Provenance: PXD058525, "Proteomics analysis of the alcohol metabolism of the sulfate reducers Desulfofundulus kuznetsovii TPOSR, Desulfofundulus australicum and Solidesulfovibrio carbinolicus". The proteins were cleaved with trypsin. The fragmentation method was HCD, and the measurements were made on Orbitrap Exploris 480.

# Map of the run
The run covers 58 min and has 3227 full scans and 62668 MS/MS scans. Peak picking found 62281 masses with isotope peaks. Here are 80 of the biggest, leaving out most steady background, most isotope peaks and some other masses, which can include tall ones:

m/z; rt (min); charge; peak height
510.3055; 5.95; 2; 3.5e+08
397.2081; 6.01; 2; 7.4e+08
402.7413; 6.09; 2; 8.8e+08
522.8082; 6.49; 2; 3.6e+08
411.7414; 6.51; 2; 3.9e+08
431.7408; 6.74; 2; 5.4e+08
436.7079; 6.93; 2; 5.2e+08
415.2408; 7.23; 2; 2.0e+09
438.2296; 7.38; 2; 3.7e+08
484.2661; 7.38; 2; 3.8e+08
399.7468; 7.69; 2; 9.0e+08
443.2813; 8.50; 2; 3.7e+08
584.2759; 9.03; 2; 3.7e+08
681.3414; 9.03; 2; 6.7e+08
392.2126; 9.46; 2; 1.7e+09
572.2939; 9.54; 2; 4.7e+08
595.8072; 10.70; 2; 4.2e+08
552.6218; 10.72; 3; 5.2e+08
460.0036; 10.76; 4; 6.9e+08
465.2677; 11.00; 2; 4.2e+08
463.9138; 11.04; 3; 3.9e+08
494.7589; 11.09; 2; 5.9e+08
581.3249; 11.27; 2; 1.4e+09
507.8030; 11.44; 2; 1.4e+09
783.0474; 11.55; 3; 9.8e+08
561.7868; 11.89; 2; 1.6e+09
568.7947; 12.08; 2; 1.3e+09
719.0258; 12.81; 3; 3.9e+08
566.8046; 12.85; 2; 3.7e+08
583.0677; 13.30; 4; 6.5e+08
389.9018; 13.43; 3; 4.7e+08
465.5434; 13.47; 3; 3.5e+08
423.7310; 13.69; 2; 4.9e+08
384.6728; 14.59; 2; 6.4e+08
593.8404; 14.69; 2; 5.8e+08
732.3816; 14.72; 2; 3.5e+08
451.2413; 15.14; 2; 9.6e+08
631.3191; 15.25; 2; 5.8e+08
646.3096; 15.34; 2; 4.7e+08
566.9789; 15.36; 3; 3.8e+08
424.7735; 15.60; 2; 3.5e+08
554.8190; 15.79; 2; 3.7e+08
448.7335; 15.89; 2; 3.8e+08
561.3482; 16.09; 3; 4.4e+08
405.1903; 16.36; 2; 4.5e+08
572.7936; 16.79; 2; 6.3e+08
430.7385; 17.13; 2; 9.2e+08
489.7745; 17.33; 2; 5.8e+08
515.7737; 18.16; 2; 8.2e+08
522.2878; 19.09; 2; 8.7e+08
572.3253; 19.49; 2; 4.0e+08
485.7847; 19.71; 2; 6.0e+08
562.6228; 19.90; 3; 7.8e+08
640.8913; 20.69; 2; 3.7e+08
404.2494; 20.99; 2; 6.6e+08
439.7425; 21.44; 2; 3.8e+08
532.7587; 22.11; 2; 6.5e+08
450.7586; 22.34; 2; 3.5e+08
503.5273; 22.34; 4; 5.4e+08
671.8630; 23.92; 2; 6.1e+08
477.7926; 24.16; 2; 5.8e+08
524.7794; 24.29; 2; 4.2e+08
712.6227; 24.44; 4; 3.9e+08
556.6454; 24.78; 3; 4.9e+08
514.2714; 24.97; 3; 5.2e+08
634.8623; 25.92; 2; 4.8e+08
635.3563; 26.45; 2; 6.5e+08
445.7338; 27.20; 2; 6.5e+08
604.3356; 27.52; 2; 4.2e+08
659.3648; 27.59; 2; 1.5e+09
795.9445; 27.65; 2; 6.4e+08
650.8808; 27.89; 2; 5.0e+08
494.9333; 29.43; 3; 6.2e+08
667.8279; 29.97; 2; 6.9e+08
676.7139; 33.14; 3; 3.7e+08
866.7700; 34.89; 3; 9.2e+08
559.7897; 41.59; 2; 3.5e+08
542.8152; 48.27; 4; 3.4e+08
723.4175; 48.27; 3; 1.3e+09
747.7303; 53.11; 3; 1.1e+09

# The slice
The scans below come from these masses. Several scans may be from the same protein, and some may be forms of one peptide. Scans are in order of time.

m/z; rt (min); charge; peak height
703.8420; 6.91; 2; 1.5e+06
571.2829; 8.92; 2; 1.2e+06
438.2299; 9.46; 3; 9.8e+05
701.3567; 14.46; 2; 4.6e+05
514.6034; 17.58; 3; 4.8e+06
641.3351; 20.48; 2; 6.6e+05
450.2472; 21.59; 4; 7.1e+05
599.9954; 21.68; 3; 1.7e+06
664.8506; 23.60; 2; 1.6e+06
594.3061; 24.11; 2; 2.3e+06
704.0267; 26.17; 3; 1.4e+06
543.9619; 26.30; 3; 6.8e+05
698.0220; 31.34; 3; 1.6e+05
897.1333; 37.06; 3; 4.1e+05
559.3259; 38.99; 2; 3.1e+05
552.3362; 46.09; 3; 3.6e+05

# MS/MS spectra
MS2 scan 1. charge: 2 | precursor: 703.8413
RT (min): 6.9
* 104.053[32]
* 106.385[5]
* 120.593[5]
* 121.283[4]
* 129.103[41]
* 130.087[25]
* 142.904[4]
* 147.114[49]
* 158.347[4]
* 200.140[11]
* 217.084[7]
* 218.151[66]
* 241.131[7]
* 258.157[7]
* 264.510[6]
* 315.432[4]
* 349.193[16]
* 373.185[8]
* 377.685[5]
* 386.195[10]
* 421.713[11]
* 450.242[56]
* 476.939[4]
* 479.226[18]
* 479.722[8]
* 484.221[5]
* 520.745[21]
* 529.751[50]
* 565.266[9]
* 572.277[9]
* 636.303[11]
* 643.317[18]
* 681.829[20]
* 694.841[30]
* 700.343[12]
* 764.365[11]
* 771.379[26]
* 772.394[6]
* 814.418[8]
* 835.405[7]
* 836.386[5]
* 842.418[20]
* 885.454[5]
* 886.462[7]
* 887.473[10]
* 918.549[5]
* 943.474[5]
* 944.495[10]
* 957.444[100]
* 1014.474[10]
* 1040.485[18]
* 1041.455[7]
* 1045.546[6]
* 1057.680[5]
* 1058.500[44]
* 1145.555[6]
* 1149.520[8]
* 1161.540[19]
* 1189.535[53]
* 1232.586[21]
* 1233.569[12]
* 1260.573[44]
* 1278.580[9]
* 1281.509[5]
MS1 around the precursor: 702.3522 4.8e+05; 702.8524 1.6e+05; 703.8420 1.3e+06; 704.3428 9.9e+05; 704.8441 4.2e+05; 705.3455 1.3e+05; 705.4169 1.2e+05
Potential peptides:
  TRDQAAGAADTMAK (99%)
Peak annotations: 104.053 (M immonium) | 129.103 (y1-18) | 130.087 (y1-17) | 147.114 (y1) | 200.140 (y2-18) | 217.084 (internal-DT) | 218.151 (y2) | 241.131 (b2-17) | 258.157 (b2) | 349.193 (y3) | 373.185 (b3) | 377.685 (b8-17^2+) | 386.195 (b8^2+) | 421.713 (b9^2+) | 450.242 (y4) | 479.226 (b10^2+) | 484.221 (b4-17) | 520.745 (b11-18^2+) | 529.751 (b11^2+) | 565.266 (y5) | 572.277 (b5) | 636.303 (y6) | 643.317 (b6) | 694.841 (precursor-18^2+) | 700.343 (b7) | 764.365 (y8) | 771.379 (b8) | 814.418 (a9) | 835.405 (y9) | 842.418 (b9) | 957.444 (b10) | 1040.485 (b11-18) | 1041.455 (b11-17) | 1058.500 (b11) | 1149.520 (y12) | 1161.540 (a12) | 1189.535 (b12) | 1260.573 (b13)

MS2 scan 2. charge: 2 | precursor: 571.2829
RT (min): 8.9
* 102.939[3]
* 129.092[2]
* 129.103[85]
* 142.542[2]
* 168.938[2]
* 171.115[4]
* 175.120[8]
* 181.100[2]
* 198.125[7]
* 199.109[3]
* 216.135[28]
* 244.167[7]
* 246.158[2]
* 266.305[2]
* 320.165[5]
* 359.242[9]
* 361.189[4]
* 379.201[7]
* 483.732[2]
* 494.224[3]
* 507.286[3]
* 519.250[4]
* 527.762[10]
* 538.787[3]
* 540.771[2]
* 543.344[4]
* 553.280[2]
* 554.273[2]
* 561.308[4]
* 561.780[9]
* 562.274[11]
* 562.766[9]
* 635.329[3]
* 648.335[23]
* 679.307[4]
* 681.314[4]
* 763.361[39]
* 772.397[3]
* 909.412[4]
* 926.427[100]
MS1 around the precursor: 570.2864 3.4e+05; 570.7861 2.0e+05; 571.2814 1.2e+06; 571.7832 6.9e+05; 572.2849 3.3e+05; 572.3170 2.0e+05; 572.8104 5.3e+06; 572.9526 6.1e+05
Potential peptides:
  SKYDSSDLAR (99%)
Peak annotations: 175.120 (y1) | 198.125 (b2-18) | 199.109 (b2-17) | 216.135 (b2) | 246.158 (y2) | 359.242 (y3) | 361.189 (b3-18) | 379.201 (b3) | 494.224 (b4) | 519.250 (y9-17^2+) | 527.762 (y9^2+) | 561.308 (y5) | 562.274 (precursor-18^2+) | 562.766 (precursor-17^2+) | 648.335 (y6) | 763.361 (y7) | 909.412 (y8-17) | 926.427 (y8)

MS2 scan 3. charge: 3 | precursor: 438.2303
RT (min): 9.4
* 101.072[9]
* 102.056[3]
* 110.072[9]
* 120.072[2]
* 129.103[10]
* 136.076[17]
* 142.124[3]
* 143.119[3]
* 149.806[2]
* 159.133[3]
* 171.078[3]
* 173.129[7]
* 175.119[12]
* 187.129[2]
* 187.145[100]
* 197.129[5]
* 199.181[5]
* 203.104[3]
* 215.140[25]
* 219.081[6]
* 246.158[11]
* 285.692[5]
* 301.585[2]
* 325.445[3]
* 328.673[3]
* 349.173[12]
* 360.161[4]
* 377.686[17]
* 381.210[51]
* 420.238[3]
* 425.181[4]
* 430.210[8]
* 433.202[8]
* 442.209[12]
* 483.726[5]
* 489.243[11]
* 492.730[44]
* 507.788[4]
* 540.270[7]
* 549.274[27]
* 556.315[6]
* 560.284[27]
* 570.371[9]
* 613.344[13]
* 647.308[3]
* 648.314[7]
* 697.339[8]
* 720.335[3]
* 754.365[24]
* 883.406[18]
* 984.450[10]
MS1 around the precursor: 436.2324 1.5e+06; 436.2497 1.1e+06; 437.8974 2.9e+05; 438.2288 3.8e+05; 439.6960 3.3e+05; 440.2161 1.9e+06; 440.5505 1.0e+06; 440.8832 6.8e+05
Potential peptides:
  TLITEGHANEAR picked at isotope +1 (99%)
Peak annotations: 102.056 (E immonium) | 110.072 (H immonium) | 175.119 (y1) | 187.145 (a2) | 197.129 (b2-18) | 215.140 (b2) | 246.158 (y2) | 349.173 (y6^2+) | 377.686 (y7^2+) | 425.181 (internal-TEGH) | 433.202 (y8-18^2+) | 442.209 (y8^2+) | 483.726 (y9-18^2+) | 489.243 (y4) | 492.730 (y9^2+) | 540.270 (y10-18^2+) | 549.274 (y10^2+) | 560.284 (y5) | 697.339 (y6) | 754.365 (y7) | 883.406 (y8) | 984.450 (y9)

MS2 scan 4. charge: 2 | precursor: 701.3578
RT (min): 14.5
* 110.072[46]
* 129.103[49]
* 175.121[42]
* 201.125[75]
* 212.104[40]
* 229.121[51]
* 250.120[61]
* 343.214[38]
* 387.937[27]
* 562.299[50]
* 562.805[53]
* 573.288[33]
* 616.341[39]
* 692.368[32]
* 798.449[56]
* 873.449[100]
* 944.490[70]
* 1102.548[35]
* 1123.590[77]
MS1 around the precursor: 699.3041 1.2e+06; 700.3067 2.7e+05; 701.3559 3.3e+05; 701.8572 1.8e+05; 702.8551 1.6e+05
Potential peptides:
  DIAGTAGEAGNVAQK (90%)
Peak annotations: 129.103 (y1-18) | 201.125 (a2) | 229.121 (b2) | 616.341 (y6) | 873.449 (y9) | 944.490 (y10) | 1102.548 (y12)

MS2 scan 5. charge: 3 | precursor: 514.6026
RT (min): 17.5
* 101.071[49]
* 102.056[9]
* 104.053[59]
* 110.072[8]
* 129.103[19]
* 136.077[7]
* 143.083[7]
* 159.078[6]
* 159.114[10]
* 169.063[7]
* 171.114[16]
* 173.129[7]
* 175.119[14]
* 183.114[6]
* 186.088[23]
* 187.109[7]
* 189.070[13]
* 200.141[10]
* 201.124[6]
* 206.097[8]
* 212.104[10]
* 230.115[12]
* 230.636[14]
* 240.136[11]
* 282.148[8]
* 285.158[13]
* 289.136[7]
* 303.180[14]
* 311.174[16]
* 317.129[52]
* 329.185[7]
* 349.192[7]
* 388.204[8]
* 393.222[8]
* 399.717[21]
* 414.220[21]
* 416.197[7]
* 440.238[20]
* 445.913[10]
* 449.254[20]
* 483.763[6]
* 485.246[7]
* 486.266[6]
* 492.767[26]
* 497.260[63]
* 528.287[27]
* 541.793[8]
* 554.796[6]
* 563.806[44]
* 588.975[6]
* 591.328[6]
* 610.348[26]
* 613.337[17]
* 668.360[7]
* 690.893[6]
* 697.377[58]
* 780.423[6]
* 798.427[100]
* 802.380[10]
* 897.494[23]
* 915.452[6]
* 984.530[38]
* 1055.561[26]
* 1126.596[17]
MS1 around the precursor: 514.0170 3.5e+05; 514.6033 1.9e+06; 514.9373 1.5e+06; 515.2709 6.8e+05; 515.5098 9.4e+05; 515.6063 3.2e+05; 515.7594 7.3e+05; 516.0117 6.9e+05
Potential peptides:
  MGQVAASVTSLGHGAR (99%)
Peak annotations: 101.071 (Q immonium) | 104.053 (M immonium) | 110.072 (H immonium) | 143.083 (internal-AA) | 159.078 (internal-AS) | 159.114 (internal-SV-28) | 171.114 (internal-VA) | 173.129 (internal-VT-28) | 175.119 (y1) | 183.114 (internal-VT-18) | 186.088 (internal-GQ) | 187.109 (internal-SV) | 189.070 (b2) | 201.124 (internal-VT) | 212.104 (internal-AAS-18) | 230.115 (internal-AAS) | 285.158 (internal-GQV) | 289.136 (a3) | 303.180 (y3) | 317.129 (b3) | 329.185 (internal-VAAS) | 349.192 (y7^2+) | 388.204 (a4) | 399.717 (y8^2+) | 416.197 (b4) | 440.238 (y4) | 449.254 (y9^2+) | 483.763 (y10-18^2+) | 492.767 (y10^2+) | 497.260 (y5) | 528.287 (y11^2+) | 554.796 (y12-18^2+) | 563.806 (y12^2+) | 610.348 (y6) | 613.337 (y13^2+) | 668.360 (y14-18^2+) | 697.377 (y7) | 780.423 (y8-18) | 798.427 (y8) | 897.494 (y9) | 984.530 (y10) | 1055.561 (y11) | 1126.596 (y12)

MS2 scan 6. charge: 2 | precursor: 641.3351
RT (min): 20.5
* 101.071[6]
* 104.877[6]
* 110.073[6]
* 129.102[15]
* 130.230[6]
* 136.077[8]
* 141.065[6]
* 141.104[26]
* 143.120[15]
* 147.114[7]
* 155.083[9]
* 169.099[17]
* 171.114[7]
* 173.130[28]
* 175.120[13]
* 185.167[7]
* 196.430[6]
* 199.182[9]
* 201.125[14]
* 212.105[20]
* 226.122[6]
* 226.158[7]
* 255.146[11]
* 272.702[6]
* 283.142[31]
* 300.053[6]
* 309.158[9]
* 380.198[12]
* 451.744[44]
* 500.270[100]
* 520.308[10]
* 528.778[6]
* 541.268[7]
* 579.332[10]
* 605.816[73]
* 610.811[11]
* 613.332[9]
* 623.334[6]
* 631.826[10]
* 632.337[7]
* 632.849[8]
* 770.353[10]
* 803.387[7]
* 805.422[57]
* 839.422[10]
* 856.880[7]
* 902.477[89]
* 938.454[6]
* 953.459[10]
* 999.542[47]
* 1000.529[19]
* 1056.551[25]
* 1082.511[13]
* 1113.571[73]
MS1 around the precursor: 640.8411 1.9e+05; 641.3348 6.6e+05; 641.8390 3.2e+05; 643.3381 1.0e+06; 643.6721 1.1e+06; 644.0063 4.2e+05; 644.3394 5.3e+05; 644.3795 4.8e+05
Potential peptides:
  APGGPPPELAGYR (99%)
Peak annotations: 136.077 (Y immonium) | 141.104 (a2) | 155.083 (internal-PG) | 169.099 (b2) | 175.120 (y1) | 212.105 (internal-PGG) | 226.122 (b3) | 255.146 (a4) | 283.142 (b4) | 309.158 (internal-PGGP) | 380.198 (b5) | 451.744 (y8^2+) | 500.270 (y9^2+) | 528.778 (y10^2+) | 579.332 (y5) | 605.816 (y12^2+) | 632.337 (precursor-18^2+) | 805.422 (y7) | 902.477 (y8) | 999.542 (y9) | 1056.551 (y10) | 1113.571 (y11)

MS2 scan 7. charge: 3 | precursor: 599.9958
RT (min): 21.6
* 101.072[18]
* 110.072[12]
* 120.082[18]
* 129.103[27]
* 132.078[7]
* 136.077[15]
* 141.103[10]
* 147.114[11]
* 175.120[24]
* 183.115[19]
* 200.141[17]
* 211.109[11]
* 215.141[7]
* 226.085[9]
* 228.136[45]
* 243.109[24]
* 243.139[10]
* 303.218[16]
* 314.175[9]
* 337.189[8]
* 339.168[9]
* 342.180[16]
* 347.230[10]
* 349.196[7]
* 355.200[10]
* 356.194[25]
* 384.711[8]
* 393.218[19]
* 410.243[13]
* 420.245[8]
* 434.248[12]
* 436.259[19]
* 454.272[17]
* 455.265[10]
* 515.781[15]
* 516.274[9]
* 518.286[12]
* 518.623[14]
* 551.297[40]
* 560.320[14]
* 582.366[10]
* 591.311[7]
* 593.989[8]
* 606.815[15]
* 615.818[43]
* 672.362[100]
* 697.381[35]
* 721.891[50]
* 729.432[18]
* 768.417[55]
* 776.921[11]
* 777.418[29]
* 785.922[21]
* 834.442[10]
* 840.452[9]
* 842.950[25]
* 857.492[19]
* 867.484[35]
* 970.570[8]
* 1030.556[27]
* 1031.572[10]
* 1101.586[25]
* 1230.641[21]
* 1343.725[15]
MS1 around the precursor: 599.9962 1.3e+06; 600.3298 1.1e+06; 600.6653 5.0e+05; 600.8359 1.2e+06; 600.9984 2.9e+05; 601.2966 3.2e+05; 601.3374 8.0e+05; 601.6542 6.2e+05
Potential peptides:
  INQVLEAYVAHQEKR (99%)
Peak annotations: 101.072 (Q immonium) | 110.072 (H immonium) | 136.077 (Y immonium) | 175.120 (y1) | 200.141 (a2) | 211.109 (b2-17) | 228.136 (b2) | 243.109 (internal-NQ) | 303.218 (y2) | 314.175 (internal-LEA) | 339.168 (b3-17) | 342.180 (internal-NQV) | 349.196 (y5^2+) | 356.194 (b3) | 384.711 (y6^2+) | 434.248 (y7^2+) | 455.265 (b4) | 515.781 (y8^2+) | 551.297 (y9^2+) | 560.320 (y4) | 593.989 (precursor-18^3+) | 606.815 (y10-18^2+) | 615.818 (y10^2+) | 672.362 (y11^2+) | 697.381 (b6) | 721.891 (y12^2+) | 768.417 (b7) | 776.921 (y13-18^2+) | 777.418 (y13-17^2+) | 785.922 (y13^2+) | 834.442 (y14-17^2+) | 842.950 (y14^2+) | 867.484 (y7) | 1030.556 (b9) | 1101.586 (b10) | 1230.641 (y10) | 1343.725 (y11)

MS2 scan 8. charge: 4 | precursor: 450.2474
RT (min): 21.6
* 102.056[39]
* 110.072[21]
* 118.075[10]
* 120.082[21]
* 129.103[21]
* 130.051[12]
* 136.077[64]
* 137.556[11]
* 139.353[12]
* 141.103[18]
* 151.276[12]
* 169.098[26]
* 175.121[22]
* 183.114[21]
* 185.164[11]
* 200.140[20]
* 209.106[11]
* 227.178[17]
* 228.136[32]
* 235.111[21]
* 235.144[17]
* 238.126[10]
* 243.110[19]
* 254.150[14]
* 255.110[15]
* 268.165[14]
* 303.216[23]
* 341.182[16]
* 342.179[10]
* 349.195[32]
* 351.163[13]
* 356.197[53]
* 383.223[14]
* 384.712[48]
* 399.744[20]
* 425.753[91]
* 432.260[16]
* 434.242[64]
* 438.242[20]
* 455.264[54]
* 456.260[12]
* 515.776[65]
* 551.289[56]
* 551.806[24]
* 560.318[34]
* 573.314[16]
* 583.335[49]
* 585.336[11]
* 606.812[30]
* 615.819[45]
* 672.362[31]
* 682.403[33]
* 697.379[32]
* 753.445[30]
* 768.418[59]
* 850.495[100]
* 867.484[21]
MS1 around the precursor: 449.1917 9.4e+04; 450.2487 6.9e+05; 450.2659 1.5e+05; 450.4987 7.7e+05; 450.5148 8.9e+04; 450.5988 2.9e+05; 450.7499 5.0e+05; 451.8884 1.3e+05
Same neutral mass as scan 7, at another charge and at about the same time. Recurring here: that scan's y5^2+, y6^2+, y7, y7^2+, y8^2+, y9^2+, y10^2+ and y11^2+.
Potential peptides:
  INQVLEAYVAHQEKR (99%)
Peak annotations: 102.056 (E immonium) | 110.072 (H immonium) | 136.077 (Y immonium) | 175.121 (y1) | 200.140 (a2) | 209.106 (internal-AH) | 228.136 (b2) | 235.111 (internal-AY) | 243.110 (internal-NQ) | 303.216 (y2) | 342.179 (internal-NQV) | 349.195 (y5^2+) | 356.197 (b3) | 384.712 (y6^2+) | 432.260 (y3) | 434.242 (y7^2+) | 438.242 (b4-17) | 455.264 (b4) | 515.776 (y8^2+) | 551.289 (y9^2+) | 560.318 (y4) | 606.812 (y10-18^2+) | 615.819 (y10^2+) | 672.362 (y11^2+) | 768.418 (b7) | 867.484 (y7)
Probable co-eluting peptide: LNASLPAVSAHIR (3+, m/z 450.26): 583.335 (y5) | 682.403 (y6) | 753.445 (y7) | 850.495 (y8)

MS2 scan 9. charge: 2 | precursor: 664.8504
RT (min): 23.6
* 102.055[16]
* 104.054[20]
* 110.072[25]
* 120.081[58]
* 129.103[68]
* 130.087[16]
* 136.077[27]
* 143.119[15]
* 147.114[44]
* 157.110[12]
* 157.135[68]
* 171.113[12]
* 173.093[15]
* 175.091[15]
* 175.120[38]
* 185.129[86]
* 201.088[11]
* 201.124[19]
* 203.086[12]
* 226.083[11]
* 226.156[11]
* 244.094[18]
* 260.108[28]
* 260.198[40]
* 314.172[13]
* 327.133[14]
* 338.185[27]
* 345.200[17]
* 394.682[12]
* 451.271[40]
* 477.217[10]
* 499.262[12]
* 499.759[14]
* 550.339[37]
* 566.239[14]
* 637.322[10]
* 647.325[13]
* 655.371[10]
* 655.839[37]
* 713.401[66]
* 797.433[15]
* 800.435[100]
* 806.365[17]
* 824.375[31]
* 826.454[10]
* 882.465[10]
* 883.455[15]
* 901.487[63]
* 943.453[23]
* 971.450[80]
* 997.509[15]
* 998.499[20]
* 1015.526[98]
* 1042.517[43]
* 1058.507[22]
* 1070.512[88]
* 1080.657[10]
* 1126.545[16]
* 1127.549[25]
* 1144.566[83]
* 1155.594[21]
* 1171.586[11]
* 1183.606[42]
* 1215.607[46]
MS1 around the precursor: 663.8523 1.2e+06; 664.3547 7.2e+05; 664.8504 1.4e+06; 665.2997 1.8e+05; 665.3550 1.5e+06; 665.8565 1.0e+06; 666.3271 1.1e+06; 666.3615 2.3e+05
Potential peptides:
  LAENTSYVLYR (99%)
Peak annotations: 102.055 (E immonium) | 136.077 (Y immonium) | 157.110 (y1-18) | 157.135 (a2) | 173.093 (internal-AE-28) | 175.120 (y1) | 185.129 (b2) | 201.088 (internal-AE) | 226.083 (internal-EN-18) | 244.094 (internal-EN) | 314.172 (b3) | 338.185 (y2) | 451.271 (y3) | 499.262 (y8-18^2+) | 499.759 (y8-17^2+) | 550.339 (y4) | 655.839 (precursor-18^2+) | 713.401 (y5) | 800.435 (y6) | 901.487 (y7) | 997.509 (y8-18) | 998.499 (y8-17) | 1015.526 (y8) | 1127.549 (y9-17) | 1144.566 (y9) | 1215.607 (y10)

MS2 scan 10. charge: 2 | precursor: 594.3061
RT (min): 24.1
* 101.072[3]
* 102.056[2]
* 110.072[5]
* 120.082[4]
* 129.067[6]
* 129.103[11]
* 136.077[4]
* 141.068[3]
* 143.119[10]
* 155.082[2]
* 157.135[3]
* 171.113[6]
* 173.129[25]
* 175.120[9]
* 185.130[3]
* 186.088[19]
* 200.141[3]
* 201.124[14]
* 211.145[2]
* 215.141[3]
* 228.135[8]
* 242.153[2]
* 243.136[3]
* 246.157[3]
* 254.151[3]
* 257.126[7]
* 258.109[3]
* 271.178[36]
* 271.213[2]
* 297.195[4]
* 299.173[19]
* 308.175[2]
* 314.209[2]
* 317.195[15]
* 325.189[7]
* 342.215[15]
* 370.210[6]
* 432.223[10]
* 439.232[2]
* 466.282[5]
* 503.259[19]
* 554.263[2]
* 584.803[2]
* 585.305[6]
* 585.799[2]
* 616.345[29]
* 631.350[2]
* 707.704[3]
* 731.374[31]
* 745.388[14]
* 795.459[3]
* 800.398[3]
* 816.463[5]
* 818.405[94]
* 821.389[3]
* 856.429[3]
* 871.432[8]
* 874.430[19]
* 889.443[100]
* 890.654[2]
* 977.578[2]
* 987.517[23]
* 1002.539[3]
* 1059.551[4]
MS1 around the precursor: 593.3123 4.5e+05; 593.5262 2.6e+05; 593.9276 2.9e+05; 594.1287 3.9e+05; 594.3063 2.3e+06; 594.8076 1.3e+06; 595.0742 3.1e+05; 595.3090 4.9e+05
Potential peptides:
  AGGLASDLADAAR (99%)
Peak annotations: 101.072 (a2) | 129.067 (b2) | 143.119 (internal-GL-28) | 157.135 (internal-LA-28) | 171.113 (internal-GL) | 175.120 (y1) | 185.130 (internal-LA) | 186.088 (b3) | 228.135 (internal-GGL) | 242.153 (internal-GLA) | 246.157 (y2) | 258.109 (internal-ADA) | 271.178 (a4) | 299.173 (b4) | 317.195 (y3) | 342.215 (a5) | 370.210 (b5) | 432.223 (y4) | 439.232 (b6-18) | 503.259 (y5) | 554.263 (b7-18) | 585.305 (precursor-18^2+) | 585.799 (precursor-17^2+) | 616.345 (y6) | 731.374 (y7) | 800.398 (y8-18) | 818.405 (y8) | 889.443 (y9) | 1059.551 (y11)

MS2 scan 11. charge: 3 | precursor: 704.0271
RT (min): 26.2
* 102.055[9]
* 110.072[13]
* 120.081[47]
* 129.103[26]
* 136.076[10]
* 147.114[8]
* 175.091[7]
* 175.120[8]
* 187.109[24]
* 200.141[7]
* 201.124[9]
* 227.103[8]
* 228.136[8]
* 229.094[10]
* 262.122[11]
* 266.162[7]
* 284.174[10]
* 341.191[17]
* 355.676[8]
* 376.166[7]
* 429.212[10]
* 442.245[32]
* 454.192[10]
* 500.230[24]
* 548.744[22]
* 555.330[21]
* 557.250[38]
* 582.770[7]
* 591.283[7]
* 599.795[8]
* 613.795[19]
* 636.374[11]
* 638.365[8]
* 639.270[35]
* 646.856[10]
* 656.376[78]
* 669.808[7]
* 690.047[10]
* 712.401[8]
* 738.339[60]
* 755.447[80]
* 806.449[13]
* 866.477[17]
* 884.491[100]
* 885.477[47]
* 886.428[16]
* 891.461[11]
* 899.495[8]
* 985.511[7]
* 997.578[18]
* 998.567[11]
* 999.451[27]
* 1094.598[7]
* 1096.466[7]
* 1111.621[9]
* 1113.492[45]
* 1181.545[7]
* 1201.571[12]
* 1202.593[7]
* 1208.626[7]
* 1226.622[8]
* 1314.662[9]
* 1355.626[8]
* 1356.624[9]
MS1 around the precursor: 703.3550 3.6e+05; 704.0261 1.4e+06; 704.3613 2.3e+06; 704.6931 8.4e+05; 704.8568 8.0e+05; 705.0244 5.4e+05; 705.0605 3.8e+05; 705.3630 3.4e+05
Potential peptides:
  AMNHGQVFNNLEVTITGHK (99%)
Peak annotations: 102.055 (E immonium) | 110.072 (H immonium) | 120.081 (F immonium) | 129.103 (y1-18) | 147.114 (y1) | 175.091 (a2) | 200.141 (internal-QV-28) | 201.124 (internal-VT) | 228.136 (internal-QV) | 229.094 (internal-NN) | 262.122 (internal-FN) | 266.162 (y2-18) | 284.174 (y2) | 341.191 (y3) | 376.166 (internal-FNN) | 442.245 (y4) | 454.192 (b4) | 500.230 (b9^2+) | 548.744 (b10-17^2+) | 555.330 (y5) | 557.250 (b10^2+) | 613.795 (b11^2+) | 638.365 (y6-18) | 639.270 (b6) | 656.376 (y6) | 669.808 (b12-17^2+) | 738.339 (b7) | 755.447 (y7) | 866.477 (y8-18) | 884.491 (y8) | 997.578 (y9) | 999.451 (b9) | 1094.598 (y10-17) | 1096.466 (b10-17) | 1111.621 (y10) | 1113.492 (b10) | 1208.626 (y11-17) | 1355.626 (b12) | 1356.624 (b12 isotope)

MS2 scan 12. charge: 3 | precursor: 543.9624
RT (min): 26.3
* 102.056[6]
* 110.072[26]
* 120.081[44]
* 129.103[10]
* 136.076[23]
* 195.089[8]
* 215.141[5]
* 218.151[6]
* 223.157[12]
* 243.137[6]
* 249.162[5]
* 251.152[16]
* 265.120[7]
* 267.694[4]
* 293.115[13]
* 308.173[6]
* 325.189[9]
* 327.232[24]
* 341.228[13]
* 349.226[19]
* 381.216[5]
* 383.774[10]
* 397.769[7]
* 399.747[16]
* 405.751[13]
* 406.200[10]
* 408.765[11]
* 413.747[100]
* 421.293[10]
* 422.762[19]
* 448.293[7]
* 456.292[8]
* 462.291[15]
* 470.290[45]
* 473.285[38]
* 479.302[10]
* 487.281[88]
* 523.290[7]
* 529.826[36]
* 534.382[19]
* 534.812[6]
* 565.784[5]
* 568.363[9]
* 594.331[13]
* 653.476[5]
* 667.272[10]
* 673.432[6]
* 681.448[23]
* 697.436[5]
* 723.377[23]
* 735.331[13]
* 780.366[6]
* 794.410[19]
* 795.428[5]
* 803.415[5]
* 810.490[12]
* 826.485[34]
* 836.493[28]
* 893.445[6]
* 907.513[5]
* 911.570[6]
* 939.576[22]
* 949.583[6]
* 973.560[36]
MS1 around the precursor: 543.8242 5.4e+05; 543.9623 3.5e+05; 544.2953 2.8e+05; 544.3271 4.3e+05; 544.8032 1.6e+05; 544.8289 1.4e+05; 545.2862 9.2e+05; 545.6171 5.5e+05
Potential peptides:
  TAHQTLAALEAAAYAK (90%)
Peak annotations: 102.056 (E immonium) | 110.072 (H immonium) | 129.103 (y1-18) | 136.076 (Y immonium) | 218.151 (y2) | 381.216 (y3) | 523.290 (y5) | 594.331 (y6) | 723.377 (b7) | 794.410 (b8) | 907.513 (b9)

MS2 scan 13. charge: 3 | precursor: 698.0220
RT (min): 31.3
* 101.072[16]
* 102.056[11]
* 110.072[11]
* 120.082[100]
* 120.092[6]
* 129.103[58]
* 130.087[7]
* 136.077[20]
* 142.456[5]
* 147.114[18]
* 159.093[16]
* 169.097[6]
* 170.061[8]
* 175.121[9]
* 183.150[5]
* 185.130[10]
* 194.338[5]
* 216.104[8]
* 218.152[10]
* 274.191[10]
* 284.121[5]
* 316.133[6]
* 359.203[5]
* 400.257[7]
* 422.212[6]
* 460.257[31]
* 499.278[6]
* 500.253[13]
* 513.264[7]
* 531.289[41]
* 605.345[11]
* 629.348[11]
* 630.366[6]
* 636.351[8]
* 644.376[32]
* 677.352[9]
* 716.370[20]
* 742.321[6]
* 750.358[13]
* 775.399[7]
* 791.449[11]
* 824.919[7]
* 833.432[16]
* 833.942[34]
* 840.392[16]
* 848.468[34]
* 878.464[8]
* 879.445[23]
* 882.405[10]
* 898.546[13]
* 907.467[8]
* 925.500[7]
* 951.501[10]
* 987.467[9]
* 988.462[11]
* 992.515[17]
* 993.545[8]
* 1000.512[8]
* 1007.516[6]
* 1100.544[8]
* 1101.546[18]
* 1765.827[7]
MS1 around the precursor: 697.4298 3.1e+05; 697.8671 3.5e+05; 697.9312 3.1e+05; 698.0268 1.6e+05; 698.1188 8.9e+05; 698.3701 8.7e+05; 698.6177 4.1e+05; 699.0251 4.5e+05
Potential peptides:
  DRDLPNEFILYSGNVSPR (99%)
Peak annotations: 102.056 (E immonium) | 120.082 (F immonium) | 136.077 (Y immonium) | 175.121 (y1) | 359.203 (y3) | 500.253 (b4) | 629.348 (y6) | 716.370 (y7) | 840.392 (b7) | 879.445 (y8) | 987.467 (b8) | 992.515 (y9) | 1100.544 (b9)
Probable co-eluting peptide: AEGKNPLTIDSKAPAGDFQGFLAGEVR (4+, m/z 697.87): 274.191 (y2) | 460.257 (y4) | 644.376 (y6) | 791.449 (y7) | 848.468 (y8)

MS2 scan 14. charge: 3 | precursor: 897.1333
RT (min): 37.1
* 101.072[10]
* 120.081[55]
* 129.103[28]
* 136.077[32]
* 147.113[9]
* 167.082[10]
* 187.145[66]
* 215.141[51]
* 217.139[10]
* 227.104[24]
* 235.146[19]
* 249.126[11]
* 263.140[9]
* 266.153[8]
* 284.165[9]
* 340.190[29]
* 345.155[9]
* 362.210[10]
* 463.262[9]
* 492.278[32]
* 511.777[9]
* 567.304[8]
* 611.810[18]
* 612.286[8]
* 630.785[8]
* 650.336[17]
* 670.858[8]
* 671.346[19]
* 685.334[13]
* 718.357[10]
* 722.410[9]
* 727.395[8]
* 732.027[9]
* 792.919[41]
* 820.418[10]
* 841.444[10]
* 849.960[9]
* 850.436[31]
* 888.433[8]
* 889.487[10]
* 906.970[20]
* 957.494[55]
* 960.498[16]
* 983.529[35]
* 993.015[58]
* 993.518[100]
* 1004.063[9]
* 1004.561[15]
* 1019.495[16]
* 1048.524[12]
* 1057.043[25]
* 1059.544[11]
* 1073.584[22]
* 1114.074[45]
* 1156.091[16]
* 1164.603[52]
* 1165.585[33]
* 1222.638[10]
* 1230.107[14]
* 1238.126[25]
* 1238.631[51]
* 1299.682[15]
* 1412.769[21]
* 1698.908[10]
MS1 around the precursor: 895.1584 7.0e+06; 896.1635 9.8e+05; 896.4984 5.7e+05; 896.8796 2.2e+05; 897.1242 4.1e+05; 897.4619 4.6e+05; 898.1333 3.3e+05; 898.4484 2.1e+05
Potential peptides:
  TLFTNQATLDMLEIDGAPERQLGR (99%)
Peak annotations: 101.072 (Q immonium) | 120.081 (F immonium) | 187.145 (a2) | 215.141 (b2) | 227.104 (internal-PE) | 249.126 (internal-FT) | 362.210 (b3) | 463.262 (b4) | 492.278 (y9^2+) | 670.858 (y12^2+) | 727.395 (y13^2+) | 792.919 (y14^2+) | 850.436 (y15^2+) | 906.970 (y16^2+) | 957.494 (y17^2+) | 983.529 (y9) | 993.015 (y18^2+) | 993.518 (y18^2+ isotope) | 1048.524 (y19-17^2+) | 1057.043 (y19^2+) | 1114.074 (y20^2+) | 1156.091 (y21-17^2+) | 1164.603 (y21^2+) | 1238.126 (y22^2+) | 1238.631 (y22^2+ isotope)

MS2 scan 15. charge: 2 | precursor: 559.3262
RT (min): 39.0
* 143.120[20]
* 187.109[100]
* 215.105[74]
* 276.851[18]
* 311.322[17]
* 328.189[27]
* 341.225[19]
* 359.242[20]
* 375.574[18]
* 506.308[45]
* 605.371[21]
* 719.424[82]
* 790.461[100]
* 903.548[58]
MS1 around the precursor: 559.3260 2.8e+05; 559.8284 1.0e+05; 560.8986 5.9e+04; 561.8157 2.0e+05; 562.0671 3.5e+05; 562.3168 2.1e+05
Potential peptides:
  DVLANVFALR (99%)
Peak annotations: 187.109 (a2) | 215.105 (b2) | 328.189 (b3) | 359.242 (y3) | 506.308 (y4) | 719.424 (y6) | 790.461 (y7) | 903.548 (y8)

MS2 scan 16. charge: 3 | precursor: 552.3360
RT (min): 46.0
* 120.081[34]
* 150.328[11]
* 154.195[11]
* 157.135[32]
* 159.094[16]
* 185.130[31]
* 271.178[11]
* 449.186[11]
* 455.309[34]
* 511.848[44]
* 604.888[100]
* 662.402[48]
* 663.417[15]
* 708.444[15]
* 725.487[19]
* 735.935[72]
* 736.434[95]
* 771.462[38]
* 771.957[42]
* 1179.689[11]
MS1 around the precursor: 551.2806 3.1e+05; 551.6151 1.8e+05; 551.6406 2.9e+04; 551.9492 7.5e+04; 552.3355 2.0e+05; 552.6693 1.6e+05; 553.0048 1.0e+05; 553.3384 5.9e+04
Potential peptides:
  LAFDWLALPLALRR (99%)
Peak annotations: 120.081 (F immonium) | 157.135 (a2) | 159.094 (W immonium) | 185.130 (b2) | 449.186 (internal-FDW) | 455.309 (y8^2+) | 511.848 (y9^2+) | 604.888 (y10^2+) | 662.402 (y11^2+) | 708.444 (y6-17) | 725.487 (y6) | 735.935 (y12^2+) | 736.434 (y12^2+ isotope) | 771.462 (y13^2+) | 771.957 (y13^2+ isotope)

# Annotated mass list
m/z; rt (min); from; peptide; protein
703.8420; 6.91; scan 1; TRDQAAGAADTMAK; Methyl-accepting chemotaxis protein (A0A4P6HPR1)
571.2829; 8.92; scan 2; SKYDSSDLAR; 3-oxoacyl-ACP synthase (A0A4P6HRG6)
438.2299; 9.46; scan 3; TLITEGHANEAR picked at isotope +1; Glycosyltransferase family 1 protein (A0A4V0YQY5)
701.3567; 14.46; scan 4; DIAGTAGEAGNVAQK; Methyl-accepting chemotaxis protein (A0A4P6HPR1)
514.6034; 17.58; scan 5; MGQVAASVTSLGHGAR; Methyl-accepting chemotaxis protein (A0A4P6HPR1)
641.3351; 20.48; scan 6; APGGPPPELAGYR; Glycosyltransferase RgtA/B/C/D-like domain-containing protein (A0A4P6HR42)
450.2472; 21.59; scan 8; INQVLEAYVAHQEKR; 3-oxoacyl-ACP synthase (A0A4P6HRG6)
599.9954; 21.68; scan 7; INQVLEAYVAHQEKR; 3-oxoacyl-ACP synthase (A0A4P6HRG6)
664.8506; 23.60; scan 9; LAENTSYVLYR; Glycosyltransferase RgtA/B/C/D-like domain-containing protein (A0A4P6HR42)
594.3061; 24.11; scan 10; AGGLASDLADAAR; Methyl-accepting chemotaxis protein (A0A4P6HPR1)
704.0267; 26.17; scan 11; AMNHGQVFNNLEVTITGHK; Methyl-accepting chemotaxis protein (A0A4P6HPR1)
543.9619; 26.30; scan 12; TAHQTLAALEAAAYAK; Glycosyltransferase family 1 protein (A0A4V0YQY5)
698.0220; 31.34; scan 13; DRDLPNEFILYSGNVSPR; Glycosyltransferase family 1 protein (A0A4V0YQY5)
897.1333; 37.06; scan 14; TLFTNQATLDMLEIDGAPERQLGR; Methyl-accepting chemotaxis protein (A0A4P6HPR1)
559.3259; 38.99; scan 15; DVLANVFALR; Methyl-accepting chemotaxis protein (A0A4P6HPR1)
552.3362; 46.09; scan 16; LAFDWLALPLALRR; Glycosyltransferase family 1 protein (A0A4V0YQY5)

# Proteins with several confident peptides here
- Scans 1, 4, 5, 10, 11, 14 and 15: 7 peptides of Methyl-accepting chemotaxis protein (C3Y92_16180, A0A4P6HPR1, Solidesulfovibrio carbinolicus). These scans cover residues 123-146, 165-183, 188-197, 237-249 and 269-313 of its 513 residues.
- Scans 2, 7 and 8: 2 peptides of 3-oxoacyl-ACP synthase (C3Y92_16840, A0A4P6HRG6, Solidesulfovibrio carbinolicus). These scans cover residues 2-11 and 76-90 of its 106 residues.
- Scans 3, 12, 13 and 16: 4 peptides of Glycosyltransferase family 1 protein (C3Y92_12110, A0A4V0YQY5, Solidesulfovibrio carbinolicus). These scans cover residues 64-77, 185-202, 335-346 and 352-367 of its 367 residues.
- Scans 6 and 9: 2 peptides of Glycosyltransferase RgtA/B/C/D-like domain-containing protein (C3Y92_18955, A0A4P6HR42, Solidesulfovibrio carbinolicus). These scans cover residues 601-624 of its 644 residues.